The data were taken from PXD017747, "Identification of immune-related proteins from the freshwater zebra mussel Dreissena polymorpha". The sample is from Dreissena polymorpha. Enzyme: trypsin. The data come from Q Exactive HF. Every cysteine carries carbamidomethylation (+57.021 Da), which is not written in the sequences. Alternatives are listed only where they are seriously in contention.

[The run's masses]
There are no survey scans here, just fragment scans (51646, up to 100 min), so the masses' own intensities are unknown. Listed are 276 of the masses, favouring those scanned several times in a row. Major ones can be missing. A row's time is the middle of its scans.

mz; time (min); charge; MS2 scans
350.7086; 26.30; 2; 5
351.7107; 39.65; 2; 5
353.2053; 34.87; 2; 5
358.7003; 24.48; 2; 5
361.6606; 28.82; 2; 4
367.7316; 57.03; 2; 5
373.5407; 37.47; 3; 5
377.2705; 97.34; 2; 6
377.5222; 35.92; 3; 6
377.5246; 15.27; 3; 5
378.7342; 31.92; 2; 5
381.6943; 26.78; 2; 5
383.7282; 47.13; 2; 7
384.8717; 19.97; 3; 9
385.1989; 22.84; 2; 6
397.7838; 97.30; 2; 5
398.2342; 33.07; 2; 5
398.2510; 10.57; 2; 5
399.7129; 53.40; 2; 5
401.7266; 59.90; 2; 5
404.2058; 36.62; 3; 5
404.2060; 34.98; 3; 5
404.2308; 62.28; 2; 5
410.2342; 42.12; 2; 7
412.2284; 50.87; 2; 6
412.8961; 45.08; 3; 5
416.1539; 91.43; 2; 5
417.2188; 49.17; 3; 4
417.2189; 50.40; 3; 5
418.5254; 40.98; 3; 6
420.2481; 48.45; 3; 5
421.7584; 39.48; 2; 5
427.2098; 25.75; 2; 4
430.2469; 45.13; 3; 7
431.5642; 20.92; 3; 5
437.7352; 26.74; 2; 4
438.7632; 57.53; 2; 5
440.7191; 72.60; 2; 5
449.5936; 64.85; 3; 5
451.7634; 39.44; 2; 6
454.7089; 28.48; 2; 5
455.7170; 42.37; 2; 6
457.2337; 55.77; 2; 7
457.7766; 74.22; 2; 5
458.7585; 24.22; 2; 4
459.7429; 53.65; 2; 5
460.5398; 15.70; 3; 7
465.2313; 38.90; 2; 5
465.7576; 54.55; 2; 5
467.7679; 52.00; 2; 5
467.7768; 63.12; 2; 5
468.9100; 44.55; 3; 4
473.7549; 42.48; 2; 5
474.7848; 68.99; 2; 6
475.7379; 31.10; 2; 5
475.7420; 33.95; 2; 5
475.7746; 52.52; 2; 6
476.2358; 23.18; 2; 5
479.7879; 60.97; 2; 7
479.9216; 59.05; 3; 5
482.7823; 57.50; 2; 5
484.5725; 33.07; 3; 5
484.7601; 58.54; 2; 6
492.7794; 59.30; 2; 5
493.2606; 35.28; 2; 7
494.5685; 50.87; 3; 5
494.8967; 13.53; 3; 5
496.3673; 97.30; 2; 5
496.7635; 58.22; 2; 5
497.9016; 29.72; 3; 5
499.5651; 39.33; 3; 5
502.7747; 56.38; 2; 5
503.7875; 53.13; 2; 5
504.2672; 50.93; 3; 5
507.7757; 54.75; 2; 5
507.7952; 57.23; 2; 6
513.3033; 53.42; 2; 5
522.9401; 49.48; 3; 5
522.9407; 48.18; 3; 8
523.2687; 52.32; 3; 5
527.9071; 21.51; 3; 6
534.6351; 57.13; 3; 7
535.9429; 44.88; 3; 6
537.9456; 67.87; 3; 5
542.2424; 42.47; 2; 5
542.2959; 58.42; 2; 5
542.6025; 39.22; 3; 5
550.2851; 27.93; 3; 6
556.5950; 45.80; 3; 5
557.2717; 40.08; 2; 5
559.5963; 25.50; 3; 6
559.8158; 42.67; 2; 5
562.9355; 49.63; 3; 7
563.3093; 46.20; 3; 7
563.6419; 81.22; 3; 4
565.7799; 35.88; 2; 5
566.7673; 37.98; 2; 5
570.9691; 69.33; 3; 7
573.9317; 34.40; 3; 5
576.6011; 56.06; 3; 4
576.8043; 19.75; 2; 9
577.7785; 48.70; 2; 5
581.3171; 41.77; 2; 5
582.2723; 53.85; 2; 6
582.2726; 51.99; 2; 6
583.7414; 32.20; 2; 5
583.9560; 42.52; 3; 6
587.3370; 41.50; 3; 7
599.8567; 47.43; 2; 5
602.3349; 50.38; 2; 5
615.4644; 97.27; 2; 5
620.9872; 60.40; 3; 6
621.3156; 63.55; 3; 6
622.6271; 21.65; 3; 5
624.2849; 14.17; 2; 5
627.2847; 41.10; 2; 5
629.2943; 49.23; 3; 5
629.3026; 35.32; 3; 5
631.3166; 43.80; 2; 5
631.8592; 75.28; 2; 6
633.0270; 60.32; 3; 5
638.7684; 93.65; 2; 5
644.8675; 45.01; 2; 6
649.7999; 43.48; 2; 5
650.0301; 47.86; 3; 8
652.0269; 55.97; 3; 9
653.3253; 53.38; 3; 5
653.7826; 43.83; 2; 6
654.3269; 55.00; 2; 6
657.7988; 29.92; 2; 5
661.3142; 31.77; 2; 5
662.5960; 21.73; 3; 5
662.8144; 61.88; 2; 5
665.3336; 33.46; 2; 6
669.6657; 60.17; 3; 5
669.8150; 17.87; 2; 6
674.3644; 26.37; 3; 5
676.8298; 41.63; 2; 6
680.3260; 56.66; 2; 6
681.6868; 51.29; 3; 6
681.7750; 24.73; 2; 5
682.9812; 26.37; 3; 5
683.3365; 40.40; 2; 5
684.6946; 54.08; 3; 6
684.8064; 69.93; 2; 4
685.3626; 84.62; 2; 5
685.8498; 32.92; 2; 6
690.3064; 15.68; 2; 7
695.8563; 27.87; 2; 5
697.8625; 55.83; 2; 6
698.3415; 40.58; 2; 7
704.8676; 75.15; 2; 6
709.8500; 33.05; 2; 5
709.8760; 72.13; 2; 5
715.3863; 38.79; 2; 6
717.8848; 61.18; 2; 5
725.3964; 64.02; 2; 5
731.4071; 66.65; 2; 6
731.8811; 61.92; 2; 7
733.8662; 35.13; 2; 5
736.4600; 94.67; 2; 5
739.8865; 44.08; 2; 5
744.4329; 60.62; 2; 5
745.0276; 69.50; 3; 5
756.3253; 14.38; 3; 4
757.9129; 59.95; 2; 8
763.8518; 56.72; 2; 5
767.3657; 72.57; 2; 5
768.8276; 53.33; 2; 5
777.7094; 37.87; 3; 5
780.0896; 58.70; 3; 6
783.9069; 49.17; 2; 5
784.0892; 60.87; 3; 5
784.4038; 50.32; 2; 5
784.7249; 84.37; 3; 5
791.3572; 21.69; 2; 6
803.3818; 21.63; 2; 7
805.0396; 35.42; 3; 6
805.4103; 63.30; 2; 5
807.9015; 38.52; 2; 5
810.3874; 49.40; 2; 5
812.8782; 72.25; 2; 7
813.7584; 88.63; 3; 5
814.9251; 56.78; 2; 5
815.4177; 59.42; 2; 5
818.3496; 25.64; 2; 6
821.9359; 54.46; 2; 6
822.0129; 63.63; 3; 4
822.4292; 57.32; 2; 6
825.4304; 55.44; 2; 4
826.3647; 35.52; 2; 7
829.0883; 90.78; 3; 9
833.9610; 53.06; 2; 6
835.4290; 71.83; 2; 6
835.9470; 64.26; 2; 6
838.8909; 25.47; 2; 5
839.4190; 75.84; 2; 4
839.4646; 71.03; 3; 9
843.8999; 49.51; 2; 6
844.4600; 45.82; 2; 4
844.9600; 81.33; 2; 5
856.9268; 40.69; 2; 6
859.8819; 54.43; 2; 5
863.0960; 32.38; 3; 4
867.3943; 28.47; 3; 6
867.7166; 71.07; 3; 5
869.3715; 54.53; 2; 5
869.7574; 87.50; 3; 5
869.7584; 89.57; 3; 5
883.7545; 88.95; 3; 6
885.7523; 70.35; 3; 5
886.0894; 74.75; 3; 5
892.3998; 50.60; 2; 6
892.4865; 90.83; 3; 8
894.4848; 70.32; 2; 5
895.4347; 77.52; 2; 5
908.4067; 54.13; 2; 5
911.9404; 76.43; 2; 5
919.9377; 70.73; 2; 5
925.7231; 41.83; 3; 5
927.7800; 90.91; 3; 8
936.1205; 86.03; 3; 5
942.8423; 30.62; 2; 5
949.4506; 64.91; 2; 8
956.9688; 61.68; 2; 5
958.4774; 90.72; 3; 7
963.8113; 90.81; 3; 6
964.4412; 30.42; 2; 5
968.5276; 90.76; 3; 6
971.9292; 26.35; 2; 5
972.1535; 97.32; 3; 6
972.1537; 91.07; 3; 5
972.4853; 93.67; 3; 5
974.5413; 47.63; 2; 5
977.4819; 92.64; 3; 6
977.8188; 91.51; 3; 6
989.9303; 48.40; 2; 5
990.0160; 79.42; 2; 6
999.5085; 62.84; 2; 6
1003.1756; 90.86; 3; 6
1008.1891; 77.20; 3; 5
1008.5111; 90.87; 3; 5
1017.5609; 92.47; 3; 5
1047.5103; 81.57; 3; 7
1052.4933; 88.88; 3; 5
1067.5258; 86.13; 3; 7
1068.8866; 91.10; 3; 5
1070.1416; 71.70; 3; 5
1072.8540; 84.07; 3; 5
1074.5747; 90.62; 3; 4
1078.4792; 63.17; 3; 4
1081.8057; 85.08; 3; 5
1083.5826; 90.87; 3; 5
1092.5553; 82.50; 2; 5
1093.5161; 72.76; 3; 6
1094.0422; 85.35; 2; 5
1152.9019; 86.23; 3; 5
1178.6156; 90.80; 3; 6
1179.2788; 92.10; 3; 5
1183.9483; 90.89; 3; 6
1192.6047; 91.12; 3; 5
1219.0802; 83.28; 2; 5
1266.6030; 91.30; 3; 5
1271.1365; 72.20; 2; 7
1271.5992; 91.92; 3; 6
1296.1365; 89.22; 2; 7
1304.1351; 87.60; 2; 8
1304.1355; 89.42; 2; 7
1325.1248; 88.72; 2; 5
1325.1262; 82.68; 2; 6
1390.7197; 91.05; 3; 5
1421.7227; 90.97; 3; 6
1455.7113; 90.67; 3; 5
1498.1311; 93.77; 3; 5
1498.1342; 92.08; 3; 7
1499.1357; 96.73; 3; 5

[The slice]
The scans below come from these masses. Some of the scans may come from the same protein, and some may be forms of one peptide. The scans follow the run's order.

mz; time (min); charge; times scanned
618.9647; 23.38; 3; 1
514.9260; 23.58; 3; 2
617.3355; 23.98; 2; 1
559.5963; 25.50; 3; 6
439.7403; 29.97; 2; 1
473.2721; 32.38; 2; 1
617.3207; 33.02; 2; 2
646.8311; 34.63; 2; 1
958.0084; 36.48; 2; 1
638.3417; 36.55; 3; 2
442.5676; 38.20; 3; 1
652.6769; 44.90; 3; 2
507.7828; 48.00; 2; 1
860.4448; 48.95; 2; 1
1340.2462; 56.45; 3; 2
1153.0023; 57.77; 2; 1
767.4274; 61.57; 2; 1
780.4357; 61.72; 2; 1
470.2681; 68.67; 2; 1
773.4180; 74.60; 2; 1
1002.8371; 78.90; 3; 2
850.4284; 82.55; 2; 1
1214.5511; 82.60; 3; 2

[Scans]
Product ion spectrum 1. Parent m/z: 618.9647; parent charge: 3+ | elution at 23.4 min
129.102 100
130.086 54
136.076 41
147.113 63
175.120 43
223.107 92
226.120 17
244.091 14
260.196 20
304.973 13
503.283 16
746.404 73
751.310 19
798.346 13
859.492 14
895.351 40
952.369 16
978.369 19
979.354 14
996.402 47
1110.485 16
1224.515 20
Interpretation: SYDRDNSGTIDKNELK
Reliability: secure, 99%
Lower-ranked matches: none close
Matched peaks:
129.102	y1-H2O
223.107	a2
746.404	y6
147.113	y1
130.086	y1-NH3
996.402	b9
136.076	imm(Y)
895.351	b8
1224.515	b11
260.196	y2
751.310	b6
503.283	y4
244.091	internal NE
859.492	y7
798.346	b14++

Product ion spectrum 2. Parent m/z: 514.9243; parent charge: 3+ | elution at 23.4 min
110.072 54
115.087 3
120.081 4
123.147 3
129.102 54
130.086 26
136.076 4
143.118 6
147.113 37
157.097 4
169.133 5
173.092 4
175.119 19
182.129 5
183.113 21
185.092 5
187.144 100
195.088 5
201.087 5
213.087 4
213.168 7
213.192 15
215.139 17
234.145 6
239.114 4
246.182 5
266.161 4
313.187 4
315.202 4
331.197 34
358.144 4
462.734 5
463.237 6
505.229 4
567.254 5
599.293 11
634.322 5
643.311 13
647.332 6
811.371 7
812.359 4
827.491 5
Interpretation: unassigned

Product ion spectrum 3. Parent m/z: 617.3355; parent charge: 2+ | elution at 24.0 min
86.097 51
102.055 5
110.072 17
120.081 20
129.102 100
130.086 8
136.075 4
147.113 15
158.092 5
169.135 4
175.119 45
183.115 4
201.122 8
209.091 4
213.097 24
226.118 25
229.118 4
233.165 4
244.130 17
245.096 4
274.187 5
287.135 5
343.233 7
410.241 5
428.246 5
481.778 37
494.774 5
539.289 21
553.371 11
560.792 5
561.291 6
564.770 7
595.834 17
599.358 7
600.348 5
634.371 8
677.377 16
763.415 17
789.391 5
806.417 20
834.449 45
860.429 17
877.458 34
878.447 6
Interpretation: IDKAETK(carb)MVR
Reliability: probable, 85%
Lower-ranked matches: none close
Matched peaks:
86.097	imm(L/I)
175.119	y1
877.458	y7
806.417	y6
860.429	y7-NH3
677.377	y5
201.122	a2
561.291	y9++ iso1
158.092	y1-NH3
102.055	imm(E)
274.187	y2
410.241	b4-H2O
560.792	y9++
428.246	b4
789.391	y6-NH3
229.118	b2

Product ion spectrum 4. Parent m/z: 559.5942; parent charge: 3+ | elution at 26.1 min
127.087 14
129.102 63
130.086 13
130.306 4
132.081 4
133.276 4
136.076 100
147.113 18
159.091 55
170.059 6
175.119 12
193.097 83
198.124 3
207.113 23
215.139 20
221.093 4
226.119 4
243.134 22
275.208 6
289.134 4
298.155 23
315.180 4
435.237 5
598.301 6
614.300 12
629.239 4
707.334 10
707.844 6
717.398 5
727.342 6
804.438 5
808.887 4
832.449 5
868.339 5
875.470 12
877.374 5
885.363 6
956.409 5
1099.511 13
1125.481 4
Interpretation: unassigned

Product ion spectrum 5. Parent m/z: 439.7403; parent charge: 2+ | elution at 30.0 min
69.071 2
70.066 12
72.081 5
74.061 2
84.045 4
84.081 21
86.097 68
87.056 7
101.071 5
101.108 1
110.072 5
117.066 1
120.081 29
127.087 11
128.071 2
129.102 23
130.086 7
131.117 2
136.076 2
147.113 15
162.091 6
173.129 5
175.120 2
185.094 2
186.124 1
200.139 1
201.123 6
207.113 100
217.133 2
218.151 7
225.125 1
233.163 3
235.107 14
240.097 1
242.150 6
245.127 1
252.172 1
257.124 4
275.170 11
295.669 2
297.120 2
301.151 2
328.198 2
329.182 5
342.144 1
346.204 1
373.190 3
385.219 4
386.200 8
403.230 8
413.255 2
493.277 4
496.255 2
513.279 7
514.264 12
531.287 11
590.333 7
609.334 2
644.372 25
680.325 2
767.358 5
Interpretation: SFLQQGAK
Reliability: secure, 99%
Lower-ranked matches: none close
Matched peaks:
207.113	a2
86.097	imm(L/I)
120.081	imm(F)
644.372	y6
129.102	y1-H2O
84.081	imm(K-NH3)
147.113	y1
235.107	b2
514.264	y5-NH3
531.287	y5
275.170	y3
386.200	y4-NH3
403.230	y4
218.151	y2
130.086	y1-NH3
242.150	internal LQ
201.123	y2-NH3
101.071	imm(Q)
257.124	internal QQ
84.045	imm(Q-NH3)
385.219	y4-H2O
200.139	y2-H2O
101.108	imm(K)

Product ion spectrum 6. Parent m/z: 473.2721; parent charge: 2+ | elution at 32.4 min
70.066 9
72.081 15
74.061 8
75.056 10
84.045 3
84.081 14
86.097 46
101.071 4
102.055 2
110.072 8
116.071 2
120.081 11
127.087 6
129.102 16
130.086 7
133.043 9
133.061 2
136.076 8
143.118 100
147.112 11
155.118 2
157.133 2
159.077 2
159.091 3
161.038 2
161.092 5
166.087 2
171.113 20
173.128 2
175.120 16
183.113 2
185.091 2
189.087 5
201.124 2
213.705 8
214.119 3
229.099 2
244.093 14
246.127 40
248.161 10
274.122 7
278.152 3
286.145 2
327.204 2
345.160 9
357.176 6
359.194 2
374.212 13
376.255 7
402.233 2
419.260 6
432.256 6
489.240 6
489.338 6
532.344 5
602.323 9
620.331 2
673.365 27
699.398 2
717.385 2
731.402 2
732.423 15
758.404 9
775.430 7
Interpretation: GIDQLK(carb)TK
Reliability: probable, 90%
Lower-ranked matches: none close
Matched peaks:
143.118	a2
86.097	imm(L/I)
171.113	b2
129.102	y1-H2O
84.081	imm(K-NH3)
147.112	y1
248.161	y2
758.404	y6-NH3
74.061	imm(T)
130.086	y1-NH3
775.430	y6
419.260	y3
357.176	internal IDQ
532.344	y4
101.071	imm(Q)
84.045	imm(Q-NH3)
402.233	y3-NH3

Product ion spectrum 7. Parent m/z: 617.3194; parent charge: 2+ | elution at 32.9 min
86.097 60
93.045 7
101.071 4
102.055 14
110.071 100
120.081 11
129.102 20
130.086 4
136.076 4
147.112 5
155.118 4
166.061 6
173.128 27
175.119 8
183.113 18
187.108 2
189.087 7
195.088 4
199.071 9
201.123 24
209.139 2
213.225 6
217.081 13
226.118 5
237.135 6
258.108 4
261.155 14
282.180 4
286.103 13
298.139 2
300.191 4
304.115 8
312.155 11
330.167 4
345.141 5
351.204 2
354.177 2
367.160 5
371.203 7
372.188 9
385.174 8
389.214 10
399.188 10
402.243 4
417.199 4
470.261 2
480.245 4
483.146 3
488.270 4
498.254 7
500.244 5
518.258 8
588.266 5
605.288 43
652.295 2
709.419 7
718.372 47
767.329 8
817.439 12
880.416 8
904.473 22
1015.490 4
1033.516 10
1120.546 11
Interpretation: LSESVISEQNK
Reliability: secure, 99%
Lower-ranked matches: none close
Matched peaks:
86.097	imm(L/I)
718.372	y6
605.288	y5
173.128	a2
201.123	b2
904.473	y8
129.102	y1-H2O
183.113	b2-H2O
261.155	y2
102.055	imm(E)
217.081	internal SE
286.103	internal SES-H2O
817.439	y7
1120.546	y10
312.155	b3-H2O
1033.516	y9
389.214	y3
399.188	b4-H2O
199.071	internal SE-H2O
372.188	y3-NH3
518.258	y4
304.115	internal SES
371.203	y3-H2O
498.254	b5-H2O
189.087	internal SE-CO
147.112	y1
500.244	y4-H2O
345.141	internal SEQ
588.266	y5-NH3
417.199	b4
282.180	internal SVI-H2O
101.071	imm(Q)
300.191	internal SVI
258.108	internal EQ
330.167	b3
130.086	y1-NH3
187.108	internal SV

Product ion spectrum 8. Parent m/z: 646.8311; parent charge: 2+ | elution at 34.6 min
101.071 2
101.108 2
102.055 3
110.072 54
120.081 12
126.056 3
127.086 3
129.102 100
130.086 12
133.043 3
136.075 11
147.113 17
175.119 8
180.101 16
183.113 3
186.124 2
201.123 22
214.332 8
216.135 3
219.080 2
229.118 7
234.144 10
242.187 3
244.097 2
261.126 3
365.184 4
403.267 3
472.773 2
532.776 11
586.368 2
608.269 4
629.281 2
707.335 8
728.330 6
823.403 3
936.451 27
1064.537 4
Interpretation: DLKTQVNEMSK
Reliability: secure, 98%
Lower-ranked matches: none close
Matched peaks:
129.102	y1-H2O
936.451	y8
201.123	a2
147.113	y1
130.086	y1-NH3
532.776	y9++
234.144	y2
707.335	y6
229.118	b2
1064.537	y9
608.269	y5
365.184	y3
102.055	imm(E)
216.135	y2-H2O
101.108	imm(K)
101.071	imm(Q)

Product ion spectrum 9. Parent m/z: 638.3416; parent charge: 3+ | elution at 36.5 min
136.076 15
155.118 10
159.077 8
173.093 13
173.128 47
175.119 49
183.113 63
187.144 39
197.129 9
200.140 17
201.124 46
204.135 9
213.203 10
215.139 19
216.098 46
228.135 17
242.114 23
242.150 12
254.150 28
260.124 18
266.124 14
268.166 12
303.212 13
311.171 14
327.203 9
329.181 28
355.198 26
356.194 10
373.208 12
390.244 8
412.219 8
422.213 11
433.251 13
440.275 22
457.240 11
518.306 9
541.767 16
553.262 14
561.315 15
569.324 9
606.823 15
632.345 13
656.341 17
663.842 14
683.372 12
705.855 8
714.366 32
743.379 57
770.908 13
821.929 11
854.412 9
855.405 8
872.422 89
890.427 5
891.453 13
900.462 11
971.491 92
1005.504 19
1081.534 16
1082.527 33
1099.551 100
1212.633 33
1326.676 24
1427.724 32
Interpretation: LSATITNIQVESSEHKR
Reliability: secure, 99%
Lower-ranked matches: none close
Matched peaks:
1099.551	y9
971.491	y8
872.422	y7
183.113	b2-H2O
743.379	y6
175.119	y1
173.128	a2
201.124	b2
216.098	internal TN
187.144	internal TI-CO
1082.527	y9-NH3
1212.633	y10
714.366	y12++
1427.724	y12
254.150	b3-H2O
329.181	internal ITN
355.198	b4-H2O
1326.676	y11
242.114	internal SAT-H2O
440.275	y3
215.139	internal TI
260.124	internal SAT
200.140	internal NI-CO
228.135	internal NI
541.767	y9-NH3++
1081.534	y9-H2O
606.823	y10++
663.842	y11++
311.171	internal ITN-H2O
770.908	y13++
891.453	y16-H2O++
303.212	y2
173.093	internal AT
242.150	internal IQ
373.208	b4
683.372	b7-H2O
457.240	internal TNIQ
900.462	y16++
356.194	internal NIQ
197.129	internal TI-H2O
854.412	y7-H2O
159.077	internal SA
705.855	y12-NH3++

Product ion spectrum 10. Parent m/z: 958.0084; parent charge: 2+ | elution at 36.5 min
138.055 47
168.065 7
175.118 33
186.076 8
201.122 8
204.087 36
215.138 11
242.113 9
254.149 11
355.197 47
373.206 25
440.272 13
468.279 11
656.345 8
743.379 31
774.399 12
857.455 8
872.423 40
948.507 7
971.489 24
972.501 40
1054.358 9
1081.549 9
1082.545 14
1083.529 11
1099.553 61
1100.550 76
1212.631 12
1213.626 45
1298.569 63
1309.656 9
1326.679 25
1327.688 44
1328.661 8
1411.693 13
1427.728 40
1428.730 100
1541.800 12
Interpretation: LSATITNIQVESSEHKR picked at isotope +2
Reliability: secure, 99%
Lower-ranked matches: none close
Matched peaks:
1428.730	y12 iso1
1100.550	y9 iso1
1099.553	y9
355.197	b4-H2O
1213.626	y10 iso1
1327.688	b13-NH3
872.423	y7
972.501	y8 iso1
1427.728	y12
175.118	y1
743.379	y6
373.206	b4
1326.679	y11
971.489	y8
1082.545	y9-H2O iso1
440.272	y3
1212.631	y10
468.279	b5-H2O
215.138	internal TI
254.149	b3-H2O
1081.549	y9-H2O
1309.656	y11-NH3
656.345	y5
201.122	b2
948.507	precursor-NH3++

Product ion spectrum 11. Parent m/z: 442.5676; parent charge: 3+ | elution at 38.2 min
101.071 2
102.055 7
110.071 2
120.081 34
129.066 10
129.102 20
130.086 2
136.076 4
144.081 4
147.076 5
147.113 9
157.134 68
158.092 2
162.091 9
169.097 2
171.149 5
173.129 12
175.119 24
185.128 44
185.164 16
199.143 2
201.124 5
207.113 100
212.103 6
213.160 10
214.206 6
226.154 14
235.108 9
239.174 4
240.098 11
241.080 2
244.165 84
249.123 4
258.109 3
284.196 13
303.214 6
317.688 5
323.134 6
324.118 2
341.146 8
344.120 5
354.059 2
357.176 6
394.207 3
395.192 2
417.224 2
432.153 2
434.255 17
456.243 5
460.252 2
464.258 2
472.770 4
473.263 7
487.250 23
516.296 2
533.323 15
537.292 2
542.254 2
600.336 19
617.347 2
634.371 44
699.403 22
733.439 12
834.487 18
Interpretation: SFEQTVTVMKR
Reliability: secure, 99%
Lower-ranked matches: none close
Matched peaks:
207.113	a2
634.371	y5
120.081	imm(F)
175.119	y1
834.487	y7
434.255	y3
533.323	y4
733.439	y6
235.108	b2
102.055	imm(E)
473.263	y8-NH3++
303.214	y2
317.688	y5++
472.770	y8-H2O++
537.292	y9-H2O++
101.071	imm(Q)
158.092	y1-NH3
617.347	y5-NH3
417.224	y3-NH3
516.296	y4-NH3

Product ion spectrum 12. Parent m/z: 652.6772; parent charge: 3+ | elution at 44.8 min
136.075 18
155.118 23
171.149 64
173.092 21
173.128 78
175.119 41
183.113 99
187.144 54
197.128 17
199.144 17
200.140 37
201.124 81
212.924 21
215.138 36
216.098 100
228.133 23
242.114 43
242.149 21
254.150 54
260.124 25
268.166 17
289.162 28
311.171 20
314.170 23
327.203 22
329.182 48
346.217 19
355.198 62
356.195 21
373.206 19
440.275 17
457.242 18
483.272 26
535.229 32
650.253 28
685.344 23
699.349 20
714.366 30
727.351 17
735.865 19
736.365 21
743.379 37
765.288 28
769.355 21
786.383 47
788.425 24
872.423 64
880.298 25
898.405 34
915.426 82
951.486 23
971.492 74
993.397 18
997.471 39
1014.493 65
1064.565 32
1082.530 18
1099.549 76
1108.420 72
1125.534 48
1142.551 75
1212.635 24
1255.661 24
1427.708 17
Relative to scan 9, this peptide measures about 43.01 Da heavier. Recurring here: scan 9's b2, b4 and y1. Shifted by that mass: that scan's y2 to 346.217, y3 to 483.272, y6 to 786.383, y7 to 915.426, y8 to 1014.493.
Interpretation: LSATITNIQVESSEHK(carb)R
Reliability: probable, 90%
Lower-ranked matches: none close
Matched peaks:
216.098	internal TN
183.113	b2-H2O
915.426	y7
201.124	b2
173.128	a2
1142.551	y9
1014.493	y8
355.198	b4-H2O
254.150	b3-H2O
187.144	internal TI-CO
329.182	internal ITN
1125.534	y9-NH3
786.383	y6
242.114	internal SAT-H2O
175.119	y1
997.471	y8-NH3
200.140	internal NI-CO
215.138	internal TI
898.405	y7-NH3
483.272	y3
260.124	internal SAT
228.133	internal NI
685.344	y11++
769.355	y6-NH3
173.092	internal AT
242.149	internal IQ
736.365	y12++ iso1
699.349	y5
311.171	internal ITN-H2O
373.206	b4
735.865	y12++
346.217	y2
457.242	internal TNIQ
727.351	y12-NH3++
197.128	internal TI-H2O

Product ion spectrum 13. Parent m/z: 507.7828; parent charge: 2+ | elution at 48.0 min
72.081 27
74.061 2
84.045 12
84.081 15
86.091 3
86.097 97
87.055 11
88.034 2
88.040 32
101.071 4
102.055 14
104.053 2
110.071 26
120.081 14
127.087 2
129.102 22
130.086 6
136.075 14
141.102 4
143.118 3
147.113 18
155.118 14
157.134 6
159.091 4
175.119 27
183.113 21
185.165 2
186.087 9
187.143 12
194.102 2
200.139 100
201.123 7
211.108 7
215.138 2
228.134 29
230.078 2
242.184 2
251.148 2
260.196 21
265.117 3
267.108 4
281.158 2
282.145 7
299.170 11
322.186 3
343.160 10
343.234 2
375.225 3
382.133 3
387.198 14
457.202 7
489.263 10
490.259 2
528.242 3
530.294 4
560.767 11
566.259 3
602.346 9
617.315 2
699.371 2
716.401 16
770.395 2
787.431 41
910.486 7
Interpretation: NLANLNDLK
Reliability: secure, 99%
Lower-ranked matches: none close
Matched peaks:
200.139	a2
86.097	imm(L/I)
787.431	y7
88.040	imm(D)
228.134	b2
129.102	y1-H2O
260.196	y2
147.113	y1
716.401	y6
84.081	imm(K-NH3)
299.170	b3
87.055	a1
343.160	internal LND
489.263	y4
602.346	y5
186.087	internal AN
211.108	b2-NH3
457.202	internal NLND
282.145	b3-NH3
130.086	y1-NH3
375.225	y3
699.371	y6-NH3
242.184	y2-H2O
770.395	y7-NH3
281.158	b3-H2O
230.078	internal ND

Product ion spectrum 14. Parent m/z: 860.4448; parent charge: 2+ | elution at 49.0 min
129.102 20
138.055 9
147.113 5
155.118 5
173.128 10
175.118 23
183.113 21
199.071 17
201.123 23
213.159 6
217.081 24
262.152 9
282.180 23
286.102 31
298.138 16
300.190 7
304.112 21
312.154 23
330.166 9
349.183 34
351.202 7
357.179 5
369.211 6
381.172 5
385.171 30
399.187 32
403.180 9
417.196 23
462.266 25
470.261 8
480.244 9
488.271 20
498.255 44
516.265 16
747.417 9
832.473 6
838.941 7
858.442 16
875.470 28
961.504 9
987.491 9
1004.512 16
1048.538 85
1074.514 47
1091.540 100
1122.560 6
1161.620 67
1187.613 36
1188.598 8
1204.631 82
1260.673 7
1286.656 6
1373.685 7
Compared with scan 7, the neutral mass is about 486.25 Da heavier. The peaks in common include scan 7's b2, b3 and b4. Moved by the same mass: that scan's y2 to 747.417 (y6 here), y3 to 875.470 (y7 here), y4 to 1004.512 (y8 here), y5 to 1091.540 (y9 here), y6 to 1204.631 (y10 here).
Interpretation: LSESVISEQNK(carb)LSSR
Reliability: probable, 90%
Lower-ranked matches: none close
Matched peaks:
1091.540	y9
1204.631	y10
1074.514	y9-NH3
498.255	b5-H2O
1187.613	y10-NH3
349.183	y3
399.187	b4-H2O
286.102	internal SES-H2O
875.470	y7
462.266	y4
217.081	internal SE
201.123	b2
175.118	y1
282.180	internal SVI-H2O
312.154	b3-H2O
417.196	b4
304.112	internal SES
183.113	b2-H2O
488.271	a5
199.071	internal SE-H2O
1004.512	y8
858.442	y7-NH3
516.265	b5
173.128	a2
987.491	y8-NH3
262.152	y2
747.417	y6
403.180	internal SESV
330.166	b3
1373.685	y12-NH3
300.190	internal SVI
1286.656	y11-NH3
213.159	internal VI

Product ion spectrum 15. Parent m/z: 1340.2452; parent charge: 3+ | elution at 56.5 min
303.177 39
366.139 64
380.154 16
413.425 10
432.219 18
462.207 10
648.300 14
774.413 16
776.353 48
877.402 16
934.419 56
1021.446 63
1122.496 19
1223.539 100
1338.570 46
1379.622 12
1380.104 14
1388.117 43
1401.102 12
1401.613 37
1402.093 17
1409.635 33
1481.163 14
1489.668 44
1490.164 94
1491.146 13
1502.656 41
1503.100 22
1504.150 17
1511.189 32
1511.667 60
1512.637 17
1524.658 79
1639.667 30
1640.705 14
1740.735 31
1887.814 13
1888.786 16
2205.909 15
Interpretation: unknown

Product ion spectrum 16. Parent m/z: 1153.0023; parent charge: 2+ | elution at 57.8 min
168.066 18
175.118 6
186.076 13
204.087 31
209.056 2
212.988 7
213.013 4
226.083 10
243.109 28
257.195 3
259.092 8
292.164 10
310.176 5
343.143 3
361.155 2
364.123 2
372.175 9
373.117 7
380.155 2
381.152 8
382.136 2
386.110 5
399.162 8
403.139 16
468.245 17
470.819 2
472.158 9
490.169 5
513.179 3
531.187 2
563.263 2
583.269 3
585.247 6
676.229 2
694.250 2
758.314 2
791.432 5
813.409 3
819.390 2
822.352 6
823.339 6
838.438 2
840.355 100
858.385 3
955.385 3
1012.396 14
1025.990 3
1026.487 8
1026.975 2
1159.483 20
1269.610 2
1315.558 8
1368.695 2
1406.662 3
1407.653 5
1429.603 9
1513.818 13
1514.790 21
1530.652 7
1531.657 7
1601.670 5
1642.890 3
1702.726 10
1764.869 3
Interpretation: NQCSITATNGVFGDPCDGTYK
Reliability: secure, 99%
Lower-ranked matches: none close
Matched peaks:
840.355	y7
243.109	b2
1159.483	y10
468.245	y4
403.139	b3
1012.396	y9
292.164	y2-H2O
226.083	b2-NH3
1702.726	y16
472.158	b4-H2O
1429.603	y13
1315.558	y12
1531.657	y14 iso1
1530.652	y14
373.117	internal DPC
822.352	y7-H2O
585.247	b5-H2O
1601.670	y15
386.110	b3-NH3
490.169	b4
310.176	y2
343.143	internal CSI-H2O
583.269	y5
955.385	y8
858.385	b8-H2O
758.314	b7-NH3
694.250	internal PCDGTY
361.155	internal CSI
531.187	internal PCDGT

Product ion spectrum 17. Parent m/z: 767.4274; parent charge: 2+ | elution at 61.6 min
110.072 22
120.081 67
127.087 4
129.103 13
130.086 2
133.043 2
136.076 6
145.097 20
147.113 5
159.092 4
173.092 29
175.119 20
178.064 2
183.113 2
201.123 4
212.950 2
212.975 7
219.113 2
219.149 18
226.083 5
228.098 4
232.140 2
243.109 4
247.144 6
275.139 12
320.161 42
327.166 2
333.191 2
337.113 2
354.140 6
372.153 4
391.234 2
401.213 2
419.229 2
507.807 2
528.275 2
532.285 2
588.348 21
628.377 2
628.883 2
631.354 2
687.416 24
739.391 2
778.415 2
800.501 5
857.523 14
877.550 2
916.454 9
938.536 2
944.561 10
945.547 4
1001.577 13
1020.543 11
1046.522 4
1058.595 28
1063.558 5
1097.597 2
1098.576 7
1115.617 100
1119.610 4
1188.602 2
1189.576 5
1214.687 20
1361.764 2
Interpretation: TAFVGGGSGIVGSGIVR
Reliability: probable, 90%
Lower-ranked matches: none close
Matched peaks:
1115.617	y13
120.081	imm(F)
320.161	b3
173.092	b2
1058.595	y12
687.416	y7
588.348	y6
1214.687	y14
145.097	a2
175.119	y1
219.149	internal FV-CO
857.523	y9
1001.577	y11
944.561	y10
247.144	internal FV
800.501	y8
1361.764	y15
391.234	a4
1097.597	y13-H2O
219.113	internal AF
419.229	b4

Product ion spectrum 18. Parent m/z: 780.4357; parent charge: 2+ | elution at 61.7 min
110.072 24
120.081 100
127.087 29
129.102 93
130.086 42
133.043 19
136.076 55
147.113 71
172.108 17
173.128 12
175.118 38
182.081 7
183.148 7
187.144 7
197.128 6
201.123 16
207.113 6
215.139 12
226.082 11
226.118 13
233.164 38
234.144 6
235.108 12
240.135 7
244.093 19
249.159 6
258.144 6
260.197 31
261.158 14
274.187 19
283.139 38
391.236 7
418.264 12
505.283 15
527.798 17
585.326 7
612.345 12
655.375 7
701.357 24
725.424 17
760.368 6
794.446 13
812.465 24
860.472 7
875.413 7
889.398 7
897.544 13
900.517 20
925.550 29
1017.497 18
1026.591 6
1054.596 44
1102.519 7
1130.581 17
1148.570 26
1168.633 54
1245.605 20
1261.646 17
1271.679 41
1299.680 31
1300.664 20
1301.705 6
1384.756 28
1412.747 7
Interpretation: VLRNELSIENMLK picked at isotope +1
Reliability: secure, 99%
Lower-ranked matches: none close
Matched peaks:
129.102	y1-H2O
147.113	y1
1168.633	b10
1054.596	b9
130.086	y1-NH3
1271.679	a11
1299.680	b11
260.197	y2
925.550	b8
1384.756	a12
812.465	b7
527.798	b9++
725.424	b6
505.283	y4
794.446	b7-H2O
612.345	b5
1412.747	b12
391.236	y3
1026.591	a9

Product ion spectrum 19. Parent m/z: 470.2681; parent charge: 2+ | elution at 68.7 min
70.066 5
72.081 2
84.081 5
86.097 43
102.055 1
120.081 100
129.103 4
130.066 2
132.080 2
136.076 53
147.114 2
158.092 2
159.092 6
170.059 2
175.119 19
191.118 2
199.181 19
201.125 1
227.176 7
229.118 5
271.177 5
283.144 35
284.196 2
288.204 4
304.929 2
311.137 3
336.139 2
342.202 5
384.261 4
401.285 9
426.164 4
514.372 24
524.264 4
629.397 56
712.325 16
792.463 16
Interpretation: FYDILIR
Reliability: secure, 98%
Lower-ranked matches: none close
Matched peaks:
120.081	imm(F)
629.397	y5
136.076	imm(Y)
86.097	imm(L/I)
283.144	a2
514.372	y4
175.119	y1
199.181	internal IL-CO
792.463	y6
401.285	y3
227.176	internal IL
229.118	internal DI
271.177	y2-NH3
342.202	internal DIL
426.164	b3
384.261	y3-NH3
288.204	y2
311.137	b2
158.092	y1-NH3
201.125	internal DI-CO

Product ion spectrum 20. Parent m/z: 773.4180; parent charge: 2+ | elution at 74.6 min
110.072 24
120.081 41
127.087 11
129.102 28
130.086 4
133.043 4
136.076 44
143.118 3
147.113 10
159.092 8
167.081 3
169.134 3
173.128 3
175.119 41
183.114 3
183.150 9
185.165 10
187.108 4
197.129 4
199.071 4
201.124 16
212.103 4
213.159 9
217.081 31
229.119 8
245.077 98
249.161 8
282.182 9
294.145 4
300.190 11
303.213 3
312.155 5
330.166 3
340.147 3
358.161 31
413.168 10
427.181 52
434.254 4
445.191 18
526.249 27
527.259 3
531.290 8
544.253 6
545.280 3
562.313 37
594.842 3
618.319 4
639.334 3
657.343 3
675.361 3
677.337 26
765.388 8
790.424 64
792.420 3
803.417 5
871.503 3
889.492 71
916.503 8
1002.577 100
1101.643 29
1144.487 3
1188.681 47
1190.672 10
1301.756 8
Interpretation: DELSVLVLDQMKR
Reliability: secure, 99%
Lower-ranked matches: none close
Matched peaks:
1002.577	y8
245.077	b2
889.492	y7
790.424	y6
427.181	b4-H2O
1188.681	y10
175.119	y1
562.313	y4
358.161	b3
217.081	a2
1101.643	y9
526.249	b5-H2O
677.337	y5
445.191	b4
201.124	internal LS
300.190	internal LSV
185.165	internal VL-CO
213.159	internal VL
282.182	internal LSV-H2O
229.119	internal LD
1301.756	y11
434.254	y3
187.108	internal SV
303.213	y2
183.114	internal LS-H2O
594.842	y10++
657.343	b6
330.166	a3
639.334	b6-H2O
340.147	b3-H2O
173.128	internal LS-CO

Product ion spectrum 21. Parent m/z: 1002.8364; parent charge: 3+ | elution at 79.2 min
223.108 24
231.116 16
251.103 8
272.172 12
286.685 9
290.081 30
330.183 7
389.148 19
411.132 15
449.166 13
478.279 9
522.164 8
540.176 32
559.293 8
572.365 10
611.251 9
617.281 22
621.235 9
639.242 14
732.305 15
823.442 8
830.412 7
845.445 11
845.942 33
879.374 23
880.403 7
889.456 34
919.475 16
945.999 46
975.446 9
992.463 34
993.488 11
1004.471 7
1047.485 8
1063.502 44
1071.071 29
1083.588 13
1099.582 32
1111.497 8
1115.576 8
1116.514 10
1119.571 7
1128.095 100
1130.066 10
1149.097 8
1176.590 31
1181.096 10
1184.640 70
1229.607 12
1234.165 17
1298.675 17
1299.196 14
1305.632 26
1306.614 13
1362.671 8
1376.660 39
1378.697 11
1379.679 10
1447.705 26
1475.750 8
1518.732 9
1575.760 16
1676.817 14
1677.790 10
Interpretation: SYCEVLGGHLLSPVFQSM(ox)AAAAEGALRR
Reliability: uncertain, 40%
Lower-ranked matches: none close
Matched peaks:
1128.095	y22++
1184.640	y23++
945.999	y18++
889.456	y17++
845.942	y16++
540.176	b4
1099.582	y21++
290.081	internal CE
1071.071	y20++
223.108	a2
389.148	internal CEV
1298.675	y25++
1234.165	y24++
919.475	y26+++
411.132	b3
639.242	b5
1229.607	b11
1378.697	y26++
1116.514	b10
572.365	y5
286.685	y5++
621.235	b5-H2O
611.251	a5
251.103	b2
1115.576	y11-NH3
522.164	b4-H2O
1119.571	y22-NH3++
830.412	b15++

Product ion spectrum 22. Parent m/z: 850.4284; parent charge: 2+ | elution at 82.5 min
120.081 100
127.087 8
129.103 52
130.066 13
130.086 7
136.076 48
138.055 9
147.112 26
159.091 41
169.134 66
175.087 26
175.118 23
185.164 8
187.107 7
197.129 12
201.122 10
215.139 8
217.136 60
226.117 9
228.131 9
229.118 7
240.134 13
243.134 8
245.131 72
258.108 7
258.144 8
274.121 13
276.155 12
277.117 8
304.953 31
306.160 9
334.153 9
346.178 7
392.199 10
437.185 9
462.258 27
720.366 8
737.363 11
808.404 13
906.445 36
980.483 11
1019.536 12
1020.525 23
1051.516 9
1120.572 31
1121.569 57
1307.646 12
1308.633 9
Interpretation: none found

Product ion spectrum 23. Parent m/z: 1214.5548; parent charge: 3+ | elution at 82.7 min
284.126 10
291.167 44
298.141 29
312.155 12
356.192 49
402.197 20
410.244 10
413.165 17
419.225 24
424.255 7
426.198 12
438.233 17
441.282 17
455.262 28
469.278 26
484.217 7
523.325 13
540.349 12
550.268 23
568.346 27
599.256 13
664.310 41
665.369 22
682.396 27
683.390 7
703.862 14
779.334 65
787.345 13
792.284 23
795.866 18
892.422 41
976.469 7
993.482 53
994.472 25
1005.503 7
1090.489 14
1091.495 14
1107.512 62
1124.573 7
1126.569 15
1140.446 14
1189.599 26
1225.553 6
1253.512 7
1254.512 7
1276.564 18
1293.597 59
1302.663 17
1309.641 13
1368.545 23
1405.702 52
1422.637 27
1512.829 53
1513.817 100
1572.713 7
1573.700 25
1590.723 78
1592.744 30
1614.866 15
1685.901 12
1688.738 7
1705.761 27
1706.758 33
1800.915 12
Interpretation: unassigned

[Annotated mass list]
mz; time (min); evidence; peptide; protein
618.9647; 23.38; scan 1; SYDRDNSGTIDKNELK; Programmed cell death protein 6 (A0A9D4E4F4)
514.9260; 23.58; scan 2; unknown; -
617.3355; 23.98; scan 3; IDKAETK(carb)MVR; SUEL-type lectin domain-containing protein (A0A9D4L9P8)
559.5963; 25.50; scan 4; unknown; -
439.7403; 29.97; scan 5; SFLQQGAK; Uncharacterized protein (A0A9D4E5V6)
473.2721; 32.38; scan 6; GIDQLK(carb)TK; SUEL-type lectin domain-containing protein (A0A9D4L9P8)
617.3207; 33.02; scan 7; LSESVISEQNK; SUEL-type lectin domain-containing protein (A0A9D4L9P8)
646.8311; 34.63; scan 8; DLKTQVNEMSK; SUEL-type lectin domain-containing protein (A0A9D4L9P8)
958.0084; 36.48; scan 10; LSATITNIQVESSEHKR picked at isotope +2; SUEL-type lectin domain-containing protein (A0A9D4L9P8)
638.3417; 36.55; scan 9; LSATITNIQVESSEHKR; SUEL-type lectin domain-containing protein (A0A9D4L9P8)
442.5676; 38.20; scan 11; SFEQTVTVMKR; SUEL-type lectin domain-containing protein (A0A9D4L9P8)
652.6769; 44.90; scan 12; LSATITNIQVESSEHK(carb)R; SUEL-type lectin domain-containing protein (A0A9D4L9P8)
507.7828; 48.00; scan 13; NLANLNDLK; Uncharacterized protein (A0A9D4E5V6)
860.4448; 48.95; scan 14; LSESVISEQNK(carb)LSSR; SUEL-type lectin domain-containing protein (A0A9D4L9P8)
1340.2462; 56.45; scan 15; unknown; -
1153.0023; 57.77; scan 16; NQCSITATNGVFGDPCDGTYK; SUEL-type lectin domain-containing protein (A0A9D4L9P8)
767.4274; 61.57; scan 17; TAFVGGGSGIVGSGIVR; Uncharacterized protein (A0A9D4E5V6)
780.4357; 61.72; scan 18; VLRNELSIENMLK picked at isotope +1; Uncharacterized protein (A0A9D4JFE8)
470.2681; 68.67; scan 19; FYDILIR; Programmed cell death protein 6 (A0A9D4E4F4)
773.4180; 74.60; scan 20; DELSVLVLDQMKR; SUEL-type lectin domain-containing protein (A0A9D4L9P8)
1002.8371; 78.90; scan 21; SYCEVLGGHLLSPVFQSM(ox)AAAAEGALRR (only a guess); -
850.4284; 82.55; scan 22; unknown; -
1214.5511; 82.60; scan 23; unknown; -

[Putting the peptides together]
- Scans 1 and 19: 2 peptides of Programmed cell death protein 6 (DPMN_173092, A0A9D4E4F4). These scans cover residues 100-115 and 129-135 of its 191 residues.
- Scans 3, 6, 7, 8, 9, 10, 11, 12, 14, 16 and 20: 9 peptides of SUEL-type lectin domain-containing protein (DPMN_096339, A0A9D4L9P8). These scans cover residues 112-128, 176-186, 190-200, 209-246, 260-267 and 340-360 of its 369 residues.
- Scans 5, 13 and 17: 3 peptides of Uncharacterized protein (DPMN_173825, A0A9D4E5V6). These scans cover residues 7-31 and 38-46 of its 245 residues.